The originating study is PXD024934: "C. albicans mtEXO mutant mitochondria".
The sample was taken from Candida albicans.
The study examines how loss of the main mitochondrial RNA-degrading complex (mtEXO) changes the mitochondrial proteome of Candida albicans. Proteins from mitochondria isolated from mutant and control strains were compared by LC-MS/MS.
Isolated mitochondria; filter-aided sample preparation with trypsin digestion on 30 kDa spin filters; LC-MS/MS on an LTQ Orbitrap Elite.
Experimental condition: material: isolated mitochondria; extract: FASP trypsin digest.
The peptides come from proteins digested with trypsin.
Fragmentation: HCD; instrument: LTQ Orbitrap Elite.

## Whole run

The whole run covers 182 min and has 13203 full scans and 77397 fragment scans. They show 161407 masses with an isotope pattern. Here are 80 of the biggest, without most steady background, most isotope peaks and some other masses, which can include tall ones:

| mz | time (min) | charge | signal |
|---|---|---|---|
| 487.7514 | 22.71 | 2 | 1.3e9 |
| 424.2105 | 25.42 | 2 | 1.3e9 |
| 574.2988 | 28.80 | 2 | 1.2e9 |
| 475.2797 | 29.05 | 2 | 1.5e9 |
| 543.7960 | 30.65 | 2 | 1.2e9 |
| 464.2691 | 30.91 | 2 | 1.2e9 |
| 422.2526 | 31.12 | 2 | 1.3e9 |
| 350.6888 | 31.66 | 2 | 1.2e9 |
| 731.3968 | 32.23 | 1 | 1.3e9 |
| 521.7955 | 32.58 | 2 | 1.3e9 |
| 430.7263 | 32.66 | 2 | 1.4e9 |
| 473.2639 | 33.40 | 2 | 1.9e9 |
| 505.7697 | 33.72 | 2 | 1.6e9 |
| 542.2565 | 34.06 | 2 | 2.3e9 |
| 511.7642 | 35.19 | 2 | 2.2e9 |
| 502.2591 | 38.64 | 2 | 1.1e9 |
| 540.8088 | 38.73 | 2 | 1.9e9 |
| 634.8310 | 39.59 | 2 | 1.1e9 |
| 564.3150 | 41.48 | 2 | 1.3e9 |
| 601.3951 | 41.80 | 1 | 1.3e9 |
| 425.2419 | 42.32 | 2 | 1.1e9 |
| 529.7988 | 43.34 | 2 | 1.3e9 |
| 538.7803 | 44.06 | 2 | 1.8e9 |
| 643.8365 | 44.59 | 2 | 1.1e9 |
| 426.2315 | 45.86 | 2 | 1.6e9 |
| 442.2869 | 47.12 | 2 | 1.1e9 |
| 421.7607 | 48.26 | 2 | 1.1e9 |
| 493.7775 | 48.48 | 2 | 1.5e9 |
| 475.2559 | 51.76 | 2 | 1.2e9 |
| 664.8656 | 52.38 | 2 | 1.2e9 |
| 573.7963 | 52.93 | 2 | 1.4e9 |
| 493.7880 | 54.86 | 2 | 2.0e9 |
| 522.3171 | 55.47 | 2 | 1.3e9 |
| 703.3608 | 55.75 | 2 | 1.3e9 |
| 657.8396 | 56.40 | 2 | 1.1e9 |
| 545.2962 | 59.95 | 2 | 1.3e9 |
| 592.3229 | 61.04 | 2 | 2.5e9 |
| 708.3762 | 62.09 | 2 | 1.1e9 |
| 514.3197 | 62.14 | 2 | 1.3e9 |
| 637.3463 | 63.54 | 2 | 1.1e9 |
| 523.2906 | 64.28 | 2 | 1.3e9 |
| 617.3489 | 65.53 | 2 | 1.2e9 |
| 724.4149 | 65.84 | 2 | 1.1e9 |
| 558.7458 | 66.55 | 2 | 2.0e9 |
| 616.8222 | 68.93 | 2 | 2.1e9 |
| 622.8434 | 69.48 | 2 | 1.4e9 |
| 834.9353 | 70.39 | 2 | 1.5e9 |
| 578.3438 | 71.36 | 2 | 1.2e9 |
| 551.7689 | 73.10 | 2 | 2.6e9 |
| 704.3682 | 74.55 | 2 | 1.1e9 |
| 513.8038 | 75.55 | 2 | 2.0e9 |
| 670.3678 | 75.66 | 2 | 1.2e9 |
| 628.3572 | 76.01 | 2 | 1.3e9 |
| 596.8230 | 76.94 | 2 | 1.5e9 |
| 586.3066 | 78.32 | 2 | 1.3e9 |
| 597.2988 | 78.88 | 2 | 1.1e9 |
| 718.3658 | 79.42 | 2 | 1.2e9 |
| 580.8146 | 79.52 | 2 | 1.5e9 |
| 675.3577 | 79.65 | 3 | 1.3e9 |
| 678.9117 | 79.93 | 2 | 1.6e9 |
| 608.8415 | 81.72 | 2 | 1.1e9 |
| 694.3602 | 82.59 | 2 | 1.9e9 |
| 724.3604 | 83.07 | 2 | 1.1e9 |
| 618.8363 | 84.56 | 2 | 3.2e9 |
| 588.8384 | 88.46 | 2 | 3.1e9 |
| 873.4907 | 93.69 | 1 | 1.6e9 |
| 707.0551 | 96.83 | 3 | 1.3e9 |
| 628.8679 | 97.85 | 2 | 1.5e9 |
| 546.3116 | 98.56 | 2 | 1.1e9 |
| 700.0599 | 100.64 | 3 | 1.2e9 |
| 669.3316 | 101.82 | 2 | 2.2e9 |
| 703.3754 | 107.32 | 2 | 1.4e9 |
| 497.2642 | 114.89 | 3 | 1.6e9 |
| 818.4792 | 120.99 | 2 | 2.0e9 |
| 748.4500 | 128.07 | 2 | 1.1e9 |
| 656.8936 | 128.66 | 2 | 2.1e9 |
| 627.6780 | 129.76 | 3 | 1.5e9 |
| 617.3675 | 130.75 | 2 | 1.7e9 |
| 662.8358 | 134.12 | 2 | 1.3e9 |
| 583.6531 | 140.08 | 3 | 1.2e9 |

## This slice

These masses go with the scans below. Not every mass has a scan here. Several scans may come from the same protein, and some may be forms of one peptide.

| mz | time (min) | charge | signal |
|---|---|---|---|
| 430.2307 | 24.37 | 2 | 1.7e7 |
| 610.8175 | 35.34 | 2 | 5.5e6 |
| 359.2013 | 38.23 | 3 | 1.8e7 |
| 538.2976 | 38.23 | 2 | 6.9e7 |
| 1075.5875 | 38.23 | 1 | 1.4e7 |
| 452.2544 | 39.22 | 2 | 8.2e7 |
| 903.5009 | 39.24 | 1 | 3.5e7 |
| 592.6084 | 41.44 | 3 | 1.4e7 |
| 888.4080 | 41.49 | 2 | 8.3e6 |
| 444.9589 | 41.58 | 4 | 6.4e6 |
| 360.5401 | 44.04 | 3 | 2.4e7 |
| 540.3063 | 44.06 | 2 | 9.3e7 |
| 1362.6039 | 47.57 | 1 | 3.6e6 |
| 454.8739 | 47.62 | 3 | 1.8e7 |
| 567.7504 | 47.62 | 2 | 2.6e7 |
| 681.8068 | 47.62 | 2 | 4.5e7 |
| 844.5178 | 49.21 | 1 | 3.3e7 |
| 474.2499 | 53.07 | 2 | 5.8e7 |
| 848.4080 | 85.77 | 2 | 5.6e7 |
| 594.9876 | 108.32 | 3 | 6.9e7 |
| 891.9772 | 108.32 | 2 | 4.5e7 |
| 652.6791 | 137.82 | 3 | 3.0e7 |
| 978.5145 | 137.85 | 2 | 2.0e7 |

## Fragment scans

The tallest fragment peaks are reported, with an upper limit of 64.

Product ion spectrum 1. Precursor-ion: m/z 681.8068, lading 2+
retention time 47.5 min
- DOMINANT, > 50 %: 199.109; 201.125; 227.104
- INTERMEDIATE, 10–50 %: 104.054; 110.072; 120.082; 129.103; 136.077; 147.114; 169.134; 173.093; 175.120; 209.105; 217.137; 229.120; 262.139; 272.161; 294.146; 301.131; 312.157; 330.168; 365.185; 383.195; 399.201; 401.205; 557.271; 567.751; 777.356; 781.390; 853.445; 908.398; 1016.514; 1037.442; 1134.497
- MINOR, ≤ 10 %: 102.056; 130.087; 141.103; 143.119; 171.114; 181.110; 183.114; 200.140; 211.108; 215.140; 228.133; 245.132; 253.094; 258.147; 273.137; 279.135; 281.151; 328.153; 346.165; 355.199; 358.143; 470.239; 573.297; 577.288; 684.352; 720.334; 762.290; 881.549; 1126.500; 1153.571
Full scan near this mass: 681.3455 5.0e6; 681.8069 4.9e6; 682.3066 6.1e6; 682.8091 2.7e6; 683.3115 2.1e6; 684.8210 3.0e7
Assigned peaks:
mz,ion
147.114,y1
262.139,y2
399.201,y3
470.239,y4
557.271,y5
720.334,y6
777.356,y7
908.398,y8
1037.442,y9
1134.497,y10
567.751,y10++
229.120,b2
129.103,y1-H2O
130.087,y1-NH3
211.108,b2-H2O
201.125,a2
181.110,internal AH-CO
199.109,internal PE-CO
209.105,internal AH
227.104,internal PE
253.094,internal HD
358.143,internal PEM
102.056,immonium E
104.054,immonium M
110.072,immonium H
136.077,immonium Y
Candidate sequences: {"DIPEMGYSAHDK": "99%"}
Protein: Medium-chain fatty acid-CoA ligase (FAA21, A0A1D8PJI7)

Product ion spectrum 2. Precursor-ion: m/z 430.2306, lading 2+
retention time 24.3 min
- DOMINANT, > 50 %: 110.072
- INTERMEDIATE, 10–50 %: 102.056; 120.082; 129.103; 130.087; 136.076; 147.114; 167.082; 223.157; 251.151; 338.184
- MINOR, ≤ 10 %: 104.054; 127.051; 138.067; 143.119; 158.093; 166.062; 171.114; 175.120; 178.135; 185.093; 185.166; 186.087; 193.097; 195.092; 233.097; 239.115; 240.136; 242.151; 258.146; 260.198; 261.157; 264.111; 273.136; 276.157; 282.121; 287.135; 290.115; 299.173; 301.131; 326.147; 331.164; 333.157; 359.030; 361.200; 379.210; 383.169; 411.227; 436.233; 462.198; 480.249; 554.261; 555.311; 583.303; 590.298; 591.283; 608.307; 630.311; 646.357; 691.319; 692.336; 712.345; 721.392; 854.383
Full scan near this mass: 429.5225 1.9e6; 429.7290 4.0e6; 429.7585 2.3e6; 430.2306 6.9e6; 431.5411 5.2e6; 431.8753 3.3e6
Assigned peaks:
mz,ion
147.114,y1
276.157,y2
480.249,y4
608.307,y5
721.392,y6
361.200,y6++
251.151,b2
379.210,b3
436.233,b4
583.303,b5
712.345,b6
129.103,y1-H2O
130.087,y1-NH3
258.146,y2-H2O
590.298,y5-H2O
591.283,y5-NH3
223.157,a2
158.093,internal QG-CO
186.087,internal QG
242.151,internal LQ
299.173,internal LQG
333.157,internal QGF
462.198,internal QGFE
102.056,immonium E
110.072,immonium H
120.082,immonium F
Candidate sequences: {"HLQGFEK selected as M+1": "99%"}
Protein: Medium-chain fatty acid-CoA ligase (FAA21, A0A1D8PJI7)

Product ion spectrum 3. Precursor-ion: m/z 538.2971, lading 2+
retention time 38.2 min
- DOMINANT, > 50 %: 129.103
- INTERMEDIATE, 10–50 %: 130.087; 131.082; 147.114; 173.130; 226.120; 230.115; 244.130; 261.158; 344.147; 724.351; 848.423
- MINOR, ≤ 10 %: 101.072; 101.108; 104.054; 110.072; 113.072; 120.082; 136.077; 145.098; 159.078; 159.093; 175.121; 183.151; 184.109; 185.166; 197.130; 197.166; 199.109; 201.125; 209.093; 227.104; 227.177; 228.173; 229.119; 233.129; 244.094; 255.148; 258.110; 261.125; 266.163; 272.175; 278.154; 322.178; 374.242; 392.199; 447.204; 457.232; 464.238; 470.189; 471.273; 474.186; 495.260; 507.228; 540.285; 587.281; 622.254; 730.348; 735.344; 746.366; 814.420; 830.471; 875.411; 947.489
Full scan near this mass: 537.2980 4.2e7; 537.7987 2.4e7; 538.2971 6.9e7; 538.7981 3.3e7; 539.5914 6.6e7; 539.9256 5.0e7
Assigned peaks:
mz,ion
147.114,y1
261.158,y2
392.199,y3
507.228,y4
622.254,y5
735.344,y6
848.423,y7
947.489,y8
228.173,b2
129.103,y1-H2O
130.087,y1-NH3
244.130,y2-NH3
101.108,a1
344.147,internal LDD
457.232,internal LLDD
104.054,immonium M
Candidate sequences: {"KVLLDDMNK": "99%"}
Protein: Medium-chain fatty acid-CoA ligase (FAA21, A0A1D8PJI7)

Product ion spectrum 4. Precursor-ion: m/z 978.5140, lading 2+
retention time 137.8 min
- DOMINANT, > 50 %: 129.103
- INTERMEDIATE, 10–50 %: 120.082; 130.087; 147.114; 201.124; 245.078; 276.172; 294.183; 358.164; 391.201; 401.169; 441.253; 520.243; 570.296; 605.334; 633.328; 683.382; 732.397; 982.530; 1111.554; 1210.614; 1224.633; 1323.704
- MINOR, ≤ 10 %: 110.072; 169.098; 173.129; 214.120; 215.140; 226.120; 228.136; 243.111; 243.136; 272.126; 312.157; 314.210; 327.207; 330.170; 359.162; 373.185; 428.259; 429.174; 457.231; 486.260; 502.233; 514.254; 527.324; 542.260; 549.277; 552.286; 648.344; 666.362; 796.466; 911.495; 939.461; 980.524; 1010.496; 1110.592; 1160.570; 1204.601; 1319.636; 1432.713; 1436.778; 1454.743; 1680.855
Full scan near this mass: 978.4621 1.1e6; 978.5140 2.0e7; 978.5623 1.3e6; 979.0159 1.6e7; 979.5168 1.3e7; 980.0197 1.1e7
Assigned peaks:
mz,ion
147.114,y1
294.183,y2
441.253,y3
570.296,y4
683.382,y5
796.466,y6
911.495,y7
982.530,y8
1110.592,y9
1224.633,y10
1323.704,y11
1436.778,y12
1680.855,y14
276.172,b2
391.201,b3
520.243,b4
633.328,b5
732.397,b6
1160.570,b10
129.103,y1-H2O
130.087,y1-NH3
552.286,y4-H2O
373.185,b3-H2O
502.233,b4-H2O
605.334,a5
214.120,internal VN
215.140,internal EI-CO
243.111,internal NQ
243.136,internal EI
245.078,internal DE
327.207,internal IVN
358.164,internal DEI
429.174,internal NQAD
457.231,internal DEIV
486.260,internal KDEI
120.082,immonium F
Candidate sequences: {"FKDEIVNQADIIEFFK": "99%"}
Protein: Medium-chain fatty acid-CoA ligase (FAA21, A0A1D8PJI7)

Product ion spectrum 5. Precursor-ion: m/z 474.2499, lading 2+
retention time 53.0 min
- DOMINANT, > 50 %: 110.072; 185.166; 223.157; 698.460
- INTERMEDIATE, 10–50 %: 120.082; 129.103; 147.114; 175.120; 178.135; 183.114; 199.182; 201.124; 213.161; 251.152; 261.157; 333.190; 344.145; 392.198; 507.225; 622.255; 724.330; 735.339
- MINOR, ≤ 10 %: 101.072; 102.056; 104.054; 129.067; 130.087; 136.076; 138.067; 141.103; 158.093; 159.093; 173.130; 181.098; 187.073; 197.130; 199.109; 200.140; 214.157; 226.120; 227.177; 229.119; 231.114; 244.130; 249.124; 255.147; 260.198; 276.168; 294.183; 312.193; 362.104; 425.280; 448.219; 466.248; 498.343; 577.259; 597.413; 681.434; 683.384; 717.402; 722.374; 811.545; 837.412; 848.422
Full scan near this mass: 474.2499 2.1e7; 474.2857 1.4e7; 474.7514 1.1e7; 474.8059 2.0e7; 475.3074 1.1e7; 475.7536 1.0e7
Compared with scan 3, the neutral mass is about 128.09 Da lighter. The peaks in common include scan 3's y1, y2, y3, y4, y5, y6 and y7.
Assigned peaks:
mz,ion
147.114,y1
261.157,y2
392.198,y3
507.225,y4
622.255,y5
735.339,y6
848.422,y7
213.161,b2
129.103,y1-H2O
130.087,y1-NH3
244.130,y2-NH3
185.166,a2
344.145,internal LDD
362.104,internal DDM
104.054,immonium M
Candidate sequences: {"VLLDDMNK": "99%"}
Protein: Medium-chain fatty acid-CoA ligase (FAA21, A0A1D8PJI7)

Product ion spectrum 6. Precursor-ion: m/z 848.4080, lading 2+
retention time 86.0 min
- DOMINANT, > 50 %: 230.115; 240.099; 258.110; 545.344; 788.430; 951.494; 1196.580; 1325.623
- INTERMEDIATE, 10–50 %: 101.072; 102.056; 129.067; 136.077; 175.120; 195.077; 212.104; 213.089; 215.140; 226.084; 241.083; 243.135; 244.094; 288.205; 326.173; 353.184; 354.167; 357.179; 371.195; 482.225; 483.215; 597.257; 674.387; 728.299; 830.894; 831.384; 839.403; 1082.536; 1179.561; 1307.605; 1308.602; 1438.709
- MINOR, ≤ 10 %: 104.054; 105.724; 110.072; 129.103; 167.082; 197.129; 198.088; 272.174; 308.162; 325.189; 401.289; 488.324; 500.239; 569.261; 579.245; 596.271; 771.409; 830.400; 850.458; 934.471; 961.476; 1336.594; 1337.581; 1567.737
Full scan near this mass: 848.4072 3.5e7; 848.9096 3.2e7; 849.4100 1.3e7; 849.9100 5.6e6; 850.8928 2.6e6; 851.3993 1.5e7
Assigned peaks:
mz,ion
175.120,y1
288.205,y2
401.289,y3
488.324,y4
545.344,y5
674.387,y6
788.430,y7
951.494,y8
1082.536,y9
1196.580,y10
1325.623,y11
1438.709,y12
258.110,b2
371.195,b3
500.239,b4
771.409,y7-NH3
934.471,y8-NH3
1179.561,y10-NH3
1307.605,y11-H2O
1308.602,y11-NH3
240.099,b2-H2O
241.083,b2-NH3
353.184,b3-H2O
354.167,b3-NH3
482.225,b4-H2O
483.215,b4-NH3
596.271,b5-H2O
597.257,b5-NH3
728.299,b6-NH3
101.072,a1
230.115,a2
839.403,p-H2O++
215.140,internal EI-CO
226.084,internal EN-H2O
243.135,internal EI
244.094,internal EN
357.179,internal IEN
102.056,immonium E
104.054,immonium M
136.077,immonium Y
Candidate sequences: {"QEIENMYNEGSLIR": "99%"}
Protein: Medium-chain fatty acid-CoA ligase (FAA21, A0A1D8PJI7)

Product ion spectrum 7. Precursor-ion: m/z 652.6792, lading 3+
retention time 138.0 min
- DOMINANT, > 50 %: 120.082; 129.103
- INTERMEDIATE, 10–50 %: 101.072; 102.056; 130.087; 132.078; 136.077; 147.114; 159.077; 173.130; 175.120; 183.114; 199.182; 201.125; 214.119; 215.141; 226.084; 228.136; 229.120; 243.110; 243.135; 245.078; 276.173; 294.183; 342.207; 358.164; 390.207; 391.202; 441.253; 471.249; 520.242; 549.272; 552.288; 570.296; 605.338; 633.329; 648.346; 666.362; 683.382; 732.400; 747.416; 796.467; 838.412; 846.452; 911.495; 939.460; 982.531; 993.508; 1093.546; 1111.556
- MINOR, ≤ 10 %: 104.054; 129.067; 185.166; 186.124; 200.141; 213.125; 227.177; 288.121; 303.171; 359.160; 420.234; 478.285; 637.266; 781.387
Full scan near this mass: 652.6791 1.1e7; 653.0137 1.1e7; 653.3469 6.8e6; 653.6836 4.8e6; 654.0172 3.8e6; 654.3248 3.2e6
The same neutral mass as scan 4, in a different charge state and at about the same time. The peaks in common include scan 4's y1, y2, y3, y4, y5, y6, y7 and y8.
Assigned peaks:
mz,ion
147.114,y1
294.183,y2
441.253,y3
570.296,y4
683.382,y5
796.467,y6
911.495,y7
982.531,y8
276.173,b2
391.202,b3
520.242,b4
633.329,b5
732.400,b6
129.103,y1-H2O
130.087,y1-NH3
552.288,y4-H2O
605.338,a5
186.124,internal VN-CO
199.182,internal II-CO
201.125,internal DI-CO
214.119,internal VN
215.141,internal EI-CO
227.177,internal II
229.120,internal DI
243.110,internal NQ
243.135,internal EI
245.078,internal DE
342.207,internal EIV
358.164,internal DEI
390.207,internal IEF
471.249,internal DIIE
101.072,immonium Q
102.056,immonium E
120.082,immonium F
Candidate sequences: {"FKDEIVNQADIIEFFK": "99%"}
Protein: Medium-chain fatty acid-CoA ligase (FAA21, A0A1D8PJI7)

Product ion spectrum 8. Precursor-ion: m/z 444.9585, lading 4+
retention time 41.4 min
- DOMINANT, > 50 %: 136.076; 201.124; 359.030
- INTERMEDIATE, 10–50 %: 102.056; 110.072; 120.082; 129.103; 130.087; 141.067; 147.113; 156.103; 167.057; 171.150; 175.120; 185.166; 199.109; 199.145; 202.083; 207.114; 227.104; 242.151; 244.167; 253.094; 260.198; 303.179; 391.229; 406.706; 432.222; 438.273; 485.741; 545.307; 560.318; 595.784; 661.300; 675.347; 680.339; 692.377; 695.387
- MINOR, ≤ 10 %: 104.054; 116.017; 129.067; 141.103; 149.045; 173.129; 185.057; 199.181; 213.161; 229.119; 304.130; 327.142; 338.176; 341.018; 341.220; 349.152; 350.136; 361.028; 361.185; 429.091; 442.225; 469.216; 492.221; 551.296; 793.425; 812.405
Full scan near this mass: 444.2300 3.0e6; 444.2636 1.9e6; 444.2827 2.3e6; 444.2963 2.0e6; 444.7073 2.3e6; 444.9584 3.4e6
Assigned peaks:
mz,ion
175.120,y1
303.179,y3
432.222,y4
560.318,y5
675.347,y6
338.176,y6++
812.405,y7
406.706,y7++
442.225,y8++
485.741,y9++
595.784,y11++
661.300,y12++
229.119,b2
201.124,a2
102.056,immonium E
104.054,immonium M
110.072,immonium H
136.076,immonium Y
Candidate sequences: {"DIPEMGYSAHDKEGAR selected as M+1": "99%"}
Protein: Medium-chain fatty acid-CoA ligase (FAA21, A0A1D8PJI7)

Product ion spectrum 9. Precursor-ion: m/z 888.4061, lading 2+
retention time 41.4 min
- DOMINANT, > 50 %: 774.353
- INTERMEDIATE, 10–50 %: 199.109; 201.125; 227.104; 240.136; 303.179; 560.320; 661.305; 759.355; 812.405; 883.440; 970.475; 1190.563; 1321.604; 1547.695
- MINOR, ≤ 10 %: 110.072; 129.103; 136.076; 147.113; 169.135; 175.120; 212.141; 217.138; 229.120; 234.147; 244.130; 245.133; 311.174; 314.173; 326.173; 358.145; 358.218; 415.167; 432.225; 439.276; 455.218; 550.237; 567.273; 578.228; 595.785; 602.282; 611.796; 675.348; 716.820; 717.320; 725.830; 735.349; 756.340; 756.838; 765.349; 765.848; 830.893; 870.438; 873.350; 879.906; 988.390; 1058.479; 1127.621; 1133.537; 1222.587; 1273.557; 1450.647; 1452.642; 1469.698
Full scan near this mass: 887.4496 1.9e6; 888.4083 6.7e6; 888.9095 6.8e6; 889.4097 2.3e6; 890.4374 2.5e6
Against scan 1, the neutral mass is about 413.20 Da heavier. The peaks in common include scan 1's b2. Shifted by that mass: that scan's y1 to 560.320 (y5 here), y2 to 675.348 (y6 here), y3 to 812.405 (y7 here), y4 to 883.440 (y8 here), y5 to 970.475 (y9 here).
Assigned peaks:
mz,ion
175.120,y1
303.179,y3
432.225,y4
560.320,y5
675.348,y6
812.405,y7
883.440,y8
970.475,y9
1133.537,y10
567.273,y10++
1190.563,y11
595.785,y11++
1321.604,y12
661.305,y12++
1450.647,y13
725.830,y13++
1547.695,y14
774.353,y14++
830.893,y15++
229.120,b2
326.173,b3
455.218,b4
716.820,y13-H2O++
717.320,y13-NH3++
765.349,y14-H2O++
765.848,y14-NH3++
201.125,a2
199.109,internal PE-CO
227.104,internal PE
244.130,internal DK
358.145,internal PEM
415.167,internal PEMG
578.228,internal PEMGY
110.072,immonium H
136.076,immonium Y
Candidate sequences: {"DIPEMGYSAHDKEGAR": "99%"}
Protein: Medium-chain fatty acid-CoA ligase (FAA21, A0A1D8PJI7)

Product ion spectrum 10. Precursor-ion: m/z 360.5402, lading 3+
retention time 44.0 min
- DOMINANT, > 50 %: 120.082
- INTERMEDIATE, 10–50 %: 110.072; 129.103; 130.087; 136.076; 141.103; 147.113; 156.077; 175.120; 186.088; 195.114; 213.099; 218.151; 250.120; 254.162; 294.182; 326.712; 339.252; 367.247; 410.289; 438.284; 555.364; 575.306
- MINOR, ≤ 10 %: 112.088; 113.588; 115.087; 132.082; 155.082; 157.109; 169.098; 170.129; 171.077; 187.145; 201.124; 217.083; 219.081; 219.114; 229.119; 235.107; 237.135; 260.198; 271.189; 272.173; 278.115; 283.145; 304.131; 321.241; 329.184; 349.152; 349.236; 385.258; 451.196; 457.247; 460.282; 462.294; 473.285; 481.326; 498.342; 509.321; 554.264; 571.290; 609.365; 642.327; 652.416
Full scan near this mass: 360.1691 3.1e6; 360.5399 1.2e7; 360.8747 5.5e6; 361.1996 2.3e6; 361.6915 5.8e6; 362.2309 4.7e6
Assigned peaks:
mz,ion
147.113,y1
294.182,y2
457.247,y3
571.290,y4
642.327,y5
254.162,b2
367.247,b3
438.284,b4
509.321,b5
129.103,y1-H2O
130.087,y1-NH3
554.264,y4-NH3
237.135,b2-NH3
349.236,b3-H2O
175.120,b3-H2O++
339.252,a3
410.289,a4
481.326,a5
186.088,internal AN
250.120,internal NY-CO
278.115,internal NY
349.152,internal ANY
112.088,immonium R-NH3
120.082,immonium F
136.076,immonium Y
Candidate sequences: {"RPIAANYFK": "99%"}
Protein: Medium-chain fatty acid-CoA ligase (FAA21, A0A1D8PJI7)

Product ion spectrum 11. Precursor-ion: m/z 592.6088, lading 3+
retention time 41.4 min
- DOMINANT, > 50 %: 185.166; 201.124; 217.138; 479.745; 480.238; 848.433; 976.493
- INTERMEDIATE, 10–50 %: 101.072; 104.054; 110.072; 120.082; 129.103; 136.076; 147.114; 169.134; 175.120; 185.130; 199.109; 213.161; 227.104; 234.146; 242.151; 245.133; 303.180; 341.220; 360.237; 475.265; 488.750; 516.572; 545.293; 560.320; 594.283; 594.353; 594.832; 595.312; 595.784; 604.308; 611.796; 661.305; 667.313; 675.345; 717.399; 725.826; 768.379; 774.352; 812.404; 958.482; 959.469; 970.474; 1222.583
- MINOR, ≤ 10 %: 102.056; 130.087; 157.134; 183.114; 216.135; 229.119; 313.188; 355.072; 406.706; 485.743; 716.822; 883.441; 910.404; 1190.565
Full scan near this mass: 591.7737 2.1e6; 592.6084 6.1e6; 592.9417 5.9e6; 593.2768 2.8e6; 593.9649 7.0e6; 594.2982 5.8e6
Same neutral mass as scan 9, at another charge and at about the same time. Recurring here: scan 9's y7, y8, y9, y11, y11++, y12++, y13++ and y14++.
Assigned peaks:
mz,ion
175.120,y1
303.180,y3
560.320,y5
675.345,y6
812.404,y7
406.706,y7++
883.441,y8
970.474,y9
485.743,y9++
1190.565,y11
595.784,y11++
661.305,y12++
725.826,y13++
774.352,y14++
516.572,y14+++
229.119,b2
716.822,y13-H2O++
201.124,a2
102.056,immonium E
104.054,immonium M
110.072,immonium H
136.076,immonium Y
Candidate sequences: {"DIPEMGYSAHDKEGAR": "99%"}
Protein: Medium-chain fatty acid-CoA ligase (FAA21, A0A1D8PJI7)

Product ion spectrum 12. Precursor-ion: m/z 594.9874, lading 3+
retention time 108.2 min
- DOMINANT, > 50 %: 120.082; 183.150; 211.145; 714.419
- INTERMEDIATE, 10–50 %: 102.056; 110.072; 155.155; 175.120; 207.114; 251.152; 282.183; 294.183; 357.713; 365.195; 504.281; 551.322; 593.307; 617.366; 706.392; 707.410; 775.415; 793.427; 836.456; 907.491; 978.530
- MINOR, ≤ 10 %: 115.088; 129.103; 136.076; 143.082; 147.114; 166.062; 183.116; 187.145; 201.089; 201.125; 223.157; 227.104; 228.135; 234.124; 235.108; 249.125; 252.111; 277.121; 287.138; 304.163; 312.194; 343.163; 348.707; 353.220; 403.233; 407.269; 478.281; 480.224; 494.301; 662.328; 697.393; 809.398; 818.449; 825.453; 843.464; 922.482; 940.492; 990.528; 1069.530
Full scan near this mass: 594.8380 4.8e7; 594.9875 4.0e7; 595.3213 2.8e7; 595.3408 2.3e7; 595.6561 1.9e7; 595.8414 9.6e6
Assigned peaks:
mz,ion
175.120,y1
304.163,y2
403.233,y3
504.281,y4
617.366,y5
714.419,y6
357.713,y6++
843.464,y7
990.528,y8
251.152,b2
365.195,b3
478.281,b4
593.307,b5
706.392,b6
793.427,b7
940.492,b8
1069.530,b9
287.138,y2-NH3
697.393,y6-NH3
348.707,y6-H2O++
825.453,y7-H2O
775.415,b7-H2O
922.482,b8-H2O
223.157,a2
183.116,internal IS-H2O
183.150,internal PL-CO
201.125,internal IS
207.114,internal SF-CO
211.145,internal PL
227.104,internal EP
228.135,internal NI
235.108,internal SF
249.125,internal FE-CO
252.111,internal HN
277.121,internal FE
294.183,internal PLT-H2O
312.194,internal PLT
343.163,internal NID
480.224,internal HNID
102.056,immonium E
110.072,immonium H
120.082,immonium F
Candidate sequences: {"LHNIDISFEPLTVER": "99%"}
Protein: Medium-chain fatty acid-CoA ligase (FAA21, A0A1D8PJI7)

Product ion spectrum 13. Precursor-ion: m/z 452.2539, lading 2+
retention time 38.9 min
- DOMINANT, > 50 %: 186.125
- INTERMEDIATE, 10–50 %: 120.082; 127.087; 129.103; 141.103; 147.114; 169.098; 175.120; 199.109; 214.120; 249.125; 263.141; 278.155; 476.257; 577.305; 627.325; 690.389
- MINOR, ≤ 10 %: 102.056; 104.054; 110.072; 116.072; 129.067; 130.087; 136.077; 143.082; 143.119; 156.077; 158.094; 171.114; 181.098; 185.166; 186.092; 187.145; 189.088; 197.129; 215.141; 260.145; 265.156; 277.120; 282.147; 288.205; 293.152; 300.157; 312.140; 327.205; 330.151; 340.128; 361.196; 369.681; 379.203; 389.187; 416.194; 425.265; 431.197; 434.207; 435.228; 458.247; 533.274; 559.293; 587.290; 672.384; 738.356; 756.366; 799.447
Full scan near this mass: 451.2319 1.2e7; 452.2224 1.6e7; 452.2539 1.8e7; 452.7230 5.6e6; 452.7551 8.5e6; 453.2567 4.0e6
Assigned peaks:
mz,ion
147.114,y1
278.155,y2
379.203,y3
476.257,y4
577.305,y5
690.389,y6
214.120,b2
327.205,b3
129.103,y1-H2O
130.087,y1-NH3
260.145,y2-H2O
361.196,y3-H2O
458.247,y4-H2O
559.293,y5-H2O
672.384,y6-H2O
186.125,a2
171.114,internal TP-CO
181.098,internal TP-H2O
187.145,internal IT-CO
197.129,internal IT-H2O
199.109,internal TP
215.141,internal IT
282.147,internal TPT-H2O
300.157,internal TPT
312.140,internal PTM-H2O
330.151,internal PTM
431.197,internal TPTM
104.054,immonium M
Candidate sequences: {"NVITPTMK": "99%"}
Protein: Medium-chain fatty acid-CoA ligase (FAA21, A0A1D8PJI7)

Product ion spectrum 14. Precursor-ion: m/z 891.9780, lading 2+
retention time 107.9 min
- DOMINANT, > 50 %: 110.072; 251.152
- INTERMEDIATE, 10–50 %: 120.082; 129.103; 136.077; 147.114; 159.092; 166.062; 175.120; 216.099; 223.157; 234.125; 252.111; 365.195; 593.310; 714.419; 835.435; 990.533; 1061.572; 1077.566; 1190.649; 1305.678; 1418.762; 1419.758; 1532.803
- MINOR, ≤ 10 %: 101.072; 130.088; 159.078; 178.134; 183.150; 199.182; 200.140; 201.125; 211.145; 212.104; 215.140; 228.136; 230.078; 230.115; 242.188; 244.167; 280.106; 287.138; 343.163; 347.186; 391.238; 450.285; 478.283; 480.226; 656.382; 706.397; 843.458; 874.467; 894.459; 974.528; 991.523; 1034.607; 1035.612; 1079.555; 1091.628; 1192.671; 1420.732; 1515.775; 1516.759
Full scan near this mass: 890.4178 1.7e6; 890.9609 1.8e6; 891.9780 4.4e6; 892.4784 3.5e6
Same neutral mass as scan 12, in a different charge state and at about the same time. The peaks in common include that scan's b3, b4, b5, b6, y1, y6, y7 and y8.
Assigned peaks:
mz,ion
175.120,y1
714.419,y6
843.458,y7
990.533,y8
1077.566,y9
1190.649,y10
1305.678,y11
1418.762,y12
1532.803,y13
835.435,y14++
251.152,b2
365.195,b3
478.283,b4
593.310,b5
706.397,b6
287.138,y2-NH3
1515.775,y13-NH3
347.186,b3-H2O
223.157,a2
450.285,a4
183.150,internal PL-CO
200.140,internal NI-CO
201.125,internal IS
211.145,internal PL
215.140,internal LT
228.136,internal NI
252.111,internal HN
343.163,internal NID
480.226,internal HNID
110.072,immonium H
120.082,immonium F
1419.758,y12 isotope
Candidate sequences: {"LHNIDISFEPLTVER": "99%"}
Protein: Medium-chain fatty acid-CoA ligase (FAA21, A0A1D8PJI7)

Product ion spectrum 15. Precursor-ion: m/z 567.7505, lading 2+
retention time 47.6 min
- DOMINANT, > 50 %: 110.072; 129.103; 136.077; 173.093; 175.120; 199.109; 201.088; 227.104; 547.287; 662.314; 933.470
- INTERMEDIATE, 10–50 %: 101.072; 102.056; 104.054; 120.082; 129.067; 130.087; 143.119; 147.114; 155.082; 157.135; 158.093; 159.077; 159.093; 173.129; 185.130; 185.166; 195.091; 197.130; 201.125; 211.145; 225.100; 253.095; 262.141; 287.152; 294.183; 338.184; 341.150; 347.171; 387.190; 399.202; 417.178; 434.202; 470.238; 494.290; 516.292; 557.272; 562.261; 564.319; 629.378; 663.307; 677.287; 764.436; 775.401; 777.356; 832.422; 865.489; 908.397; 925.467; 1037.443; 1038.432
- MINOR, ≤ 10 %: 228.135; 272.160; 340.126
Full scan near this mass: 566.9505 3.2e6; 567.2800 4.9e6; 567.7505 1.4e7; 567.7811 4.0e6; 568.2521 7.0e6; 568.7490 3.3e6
Compared with scan 1, this peptide measures about 228.11 Da lighter. The two peak together, so the shorter may have broken off the longer in the ion source. Recurring here: that scan's y1, y2, y3, y4, y5, y7, y8 and y9.
Assigned peaks:
mz,ion
147.114,y1
262.141,y2
399.202,y3
470.238,y4
557.272,y5
777.356,y7
908.397,y8
1037.443,y9
227.104,b2
129.103,y1-H2O
130.087,y1-NH3
199.109,a2
102.056,immonium E
104.054,immonium M
110.072,immonium H
136.077,immonium Y
Candidate sequences: {"PEMGYSAHDK": "99%"}
Protein: Medium-chain fatty acid-CoA ligase (FAA21, A0A1D8PJI7)

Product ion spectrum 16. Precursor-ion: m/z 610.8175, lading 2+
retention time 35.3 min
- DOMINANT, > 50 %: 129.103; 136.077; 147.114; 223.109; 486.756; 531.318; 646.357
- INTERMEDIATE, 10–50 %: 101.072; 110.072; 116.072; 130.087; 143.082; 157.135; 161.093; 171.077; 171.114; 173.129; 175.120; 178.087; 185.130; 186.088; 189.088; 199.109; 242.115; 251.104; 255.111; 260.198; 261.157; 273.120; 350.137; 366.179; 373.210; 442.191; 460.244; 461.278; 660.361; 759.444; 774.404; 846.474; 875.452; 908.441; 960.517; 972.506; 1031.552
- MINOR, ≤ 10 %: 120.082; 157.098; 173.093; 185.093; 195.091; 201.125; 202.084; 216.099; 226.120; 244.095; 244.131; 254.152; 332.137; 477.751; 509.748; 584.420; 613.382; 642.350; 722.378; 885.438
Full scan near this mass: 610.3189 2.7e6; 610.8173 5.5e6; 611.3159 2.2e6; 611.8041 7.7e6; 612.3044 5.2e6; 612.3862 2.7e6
Assigned peaks:
mz,ion
147.114,y1
261.157,y2
461.278,y4
646.357,y6
759.444,y7
846.474,y8
960.517,y9
1031.552,y10
189.088,b2
129.103,y1-H2O
130.087,y1-NH3
244.131,y2-NH3
171.077,b2-H2O
242.115,b3-H2O
161.093,a2
255.111,internal ANS-H2O
273.120,internal ANS
101.072,immonium Q
Candidate sequences: {"STANSIGQSLNK selected as M+1": "90%"}
Protein: Mitochondrial outer membrane protein OM14 C-terminal domain-containing protein (CAALFM_C101490WA, Q5A8Z9)
Apparently also in the isolation window: LAQGEYVSPEK (2+, m/z 610.81): b2 185.130, y3 373.210, y4 460.244, y6 722.378, y8 908.441

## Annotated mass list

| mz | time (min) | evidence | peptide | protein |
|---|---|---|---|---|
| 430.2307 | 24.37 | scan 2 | HLQGFEK selected as M+1 | FAA21 |
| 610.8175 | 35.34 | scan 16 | STANSIGQSLNK selected as M+1 | Mitochondrial outer membrane protein OM14 C-terminal domain-containing protein (Q5A8Z9) |
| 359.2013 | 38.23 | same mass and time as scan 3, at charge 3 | KVLLDDMNK | FAA21 |
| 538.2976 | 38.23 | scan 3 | KVLLDDMNK | FAA21 |
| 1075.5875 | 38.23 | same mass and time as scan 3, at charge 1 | KVLLDDMNK | FAA21 |
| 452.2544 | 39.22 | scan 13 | NVITPTMK | FAA21 |
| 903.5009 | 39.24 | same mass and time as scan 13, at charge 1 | NVITPTMK | FAA21 |
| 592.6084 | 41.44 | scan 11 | DIPEMGYSAHDKEGAR | FAA21 |
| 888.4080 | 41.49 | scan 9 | DIPEMGYSAHDKEGAR | FAA21 |
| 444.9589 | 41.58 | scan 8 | DIPEMGYSAHDKEGAR selected as M+1 | FAA21 |
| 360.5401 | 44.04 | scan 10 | RPIAANYFK | FAA21 |
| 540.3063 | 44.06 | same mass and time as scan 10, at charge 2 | RPIAANYFK | FAA21 |
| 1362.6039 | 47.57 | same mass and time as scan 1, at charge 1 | DIPEMGYSAHDK | FAA21 |
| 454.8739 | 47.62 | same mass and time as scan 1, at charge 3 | DIPEMGYSAHDK | FAA21 |
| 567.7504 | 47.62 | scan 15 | PEMGYSAHDK | FAA21 |
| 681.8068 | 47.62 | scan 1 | DIPEMGYSAHDK | FAA21 |
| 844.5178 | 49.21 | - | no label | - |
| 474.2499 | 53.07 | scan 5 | VLLDDMNK | FAA21 |
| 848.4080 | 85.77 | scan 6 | QEIENMYNEGSLIR | FAA21 |
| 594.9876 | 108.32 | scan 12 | LHNIDISFEPLTVER | FAA21 |
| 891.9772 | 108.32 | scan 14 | LHNIDISFEPLTVER | FAA21 |
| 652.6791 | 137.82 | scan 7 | FKDEIVNQADIIEFFK | FAA21 |
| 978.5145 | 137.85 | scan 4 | FKDEIVNQADIIEFFK | FAA21 |

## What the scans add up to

- Scans 1, 2, 3, 4, 5, 6, 7, 8, 9, 10, 11, 12, 13, 14 and 15: 11 peptides of Medium-chain fatty acid-CoA ligase (FAA21, A0A1D8PJI7). These scans cover residues 499-514, 626-641, 647-655, 660-689 and 692-714 of its 718 residues.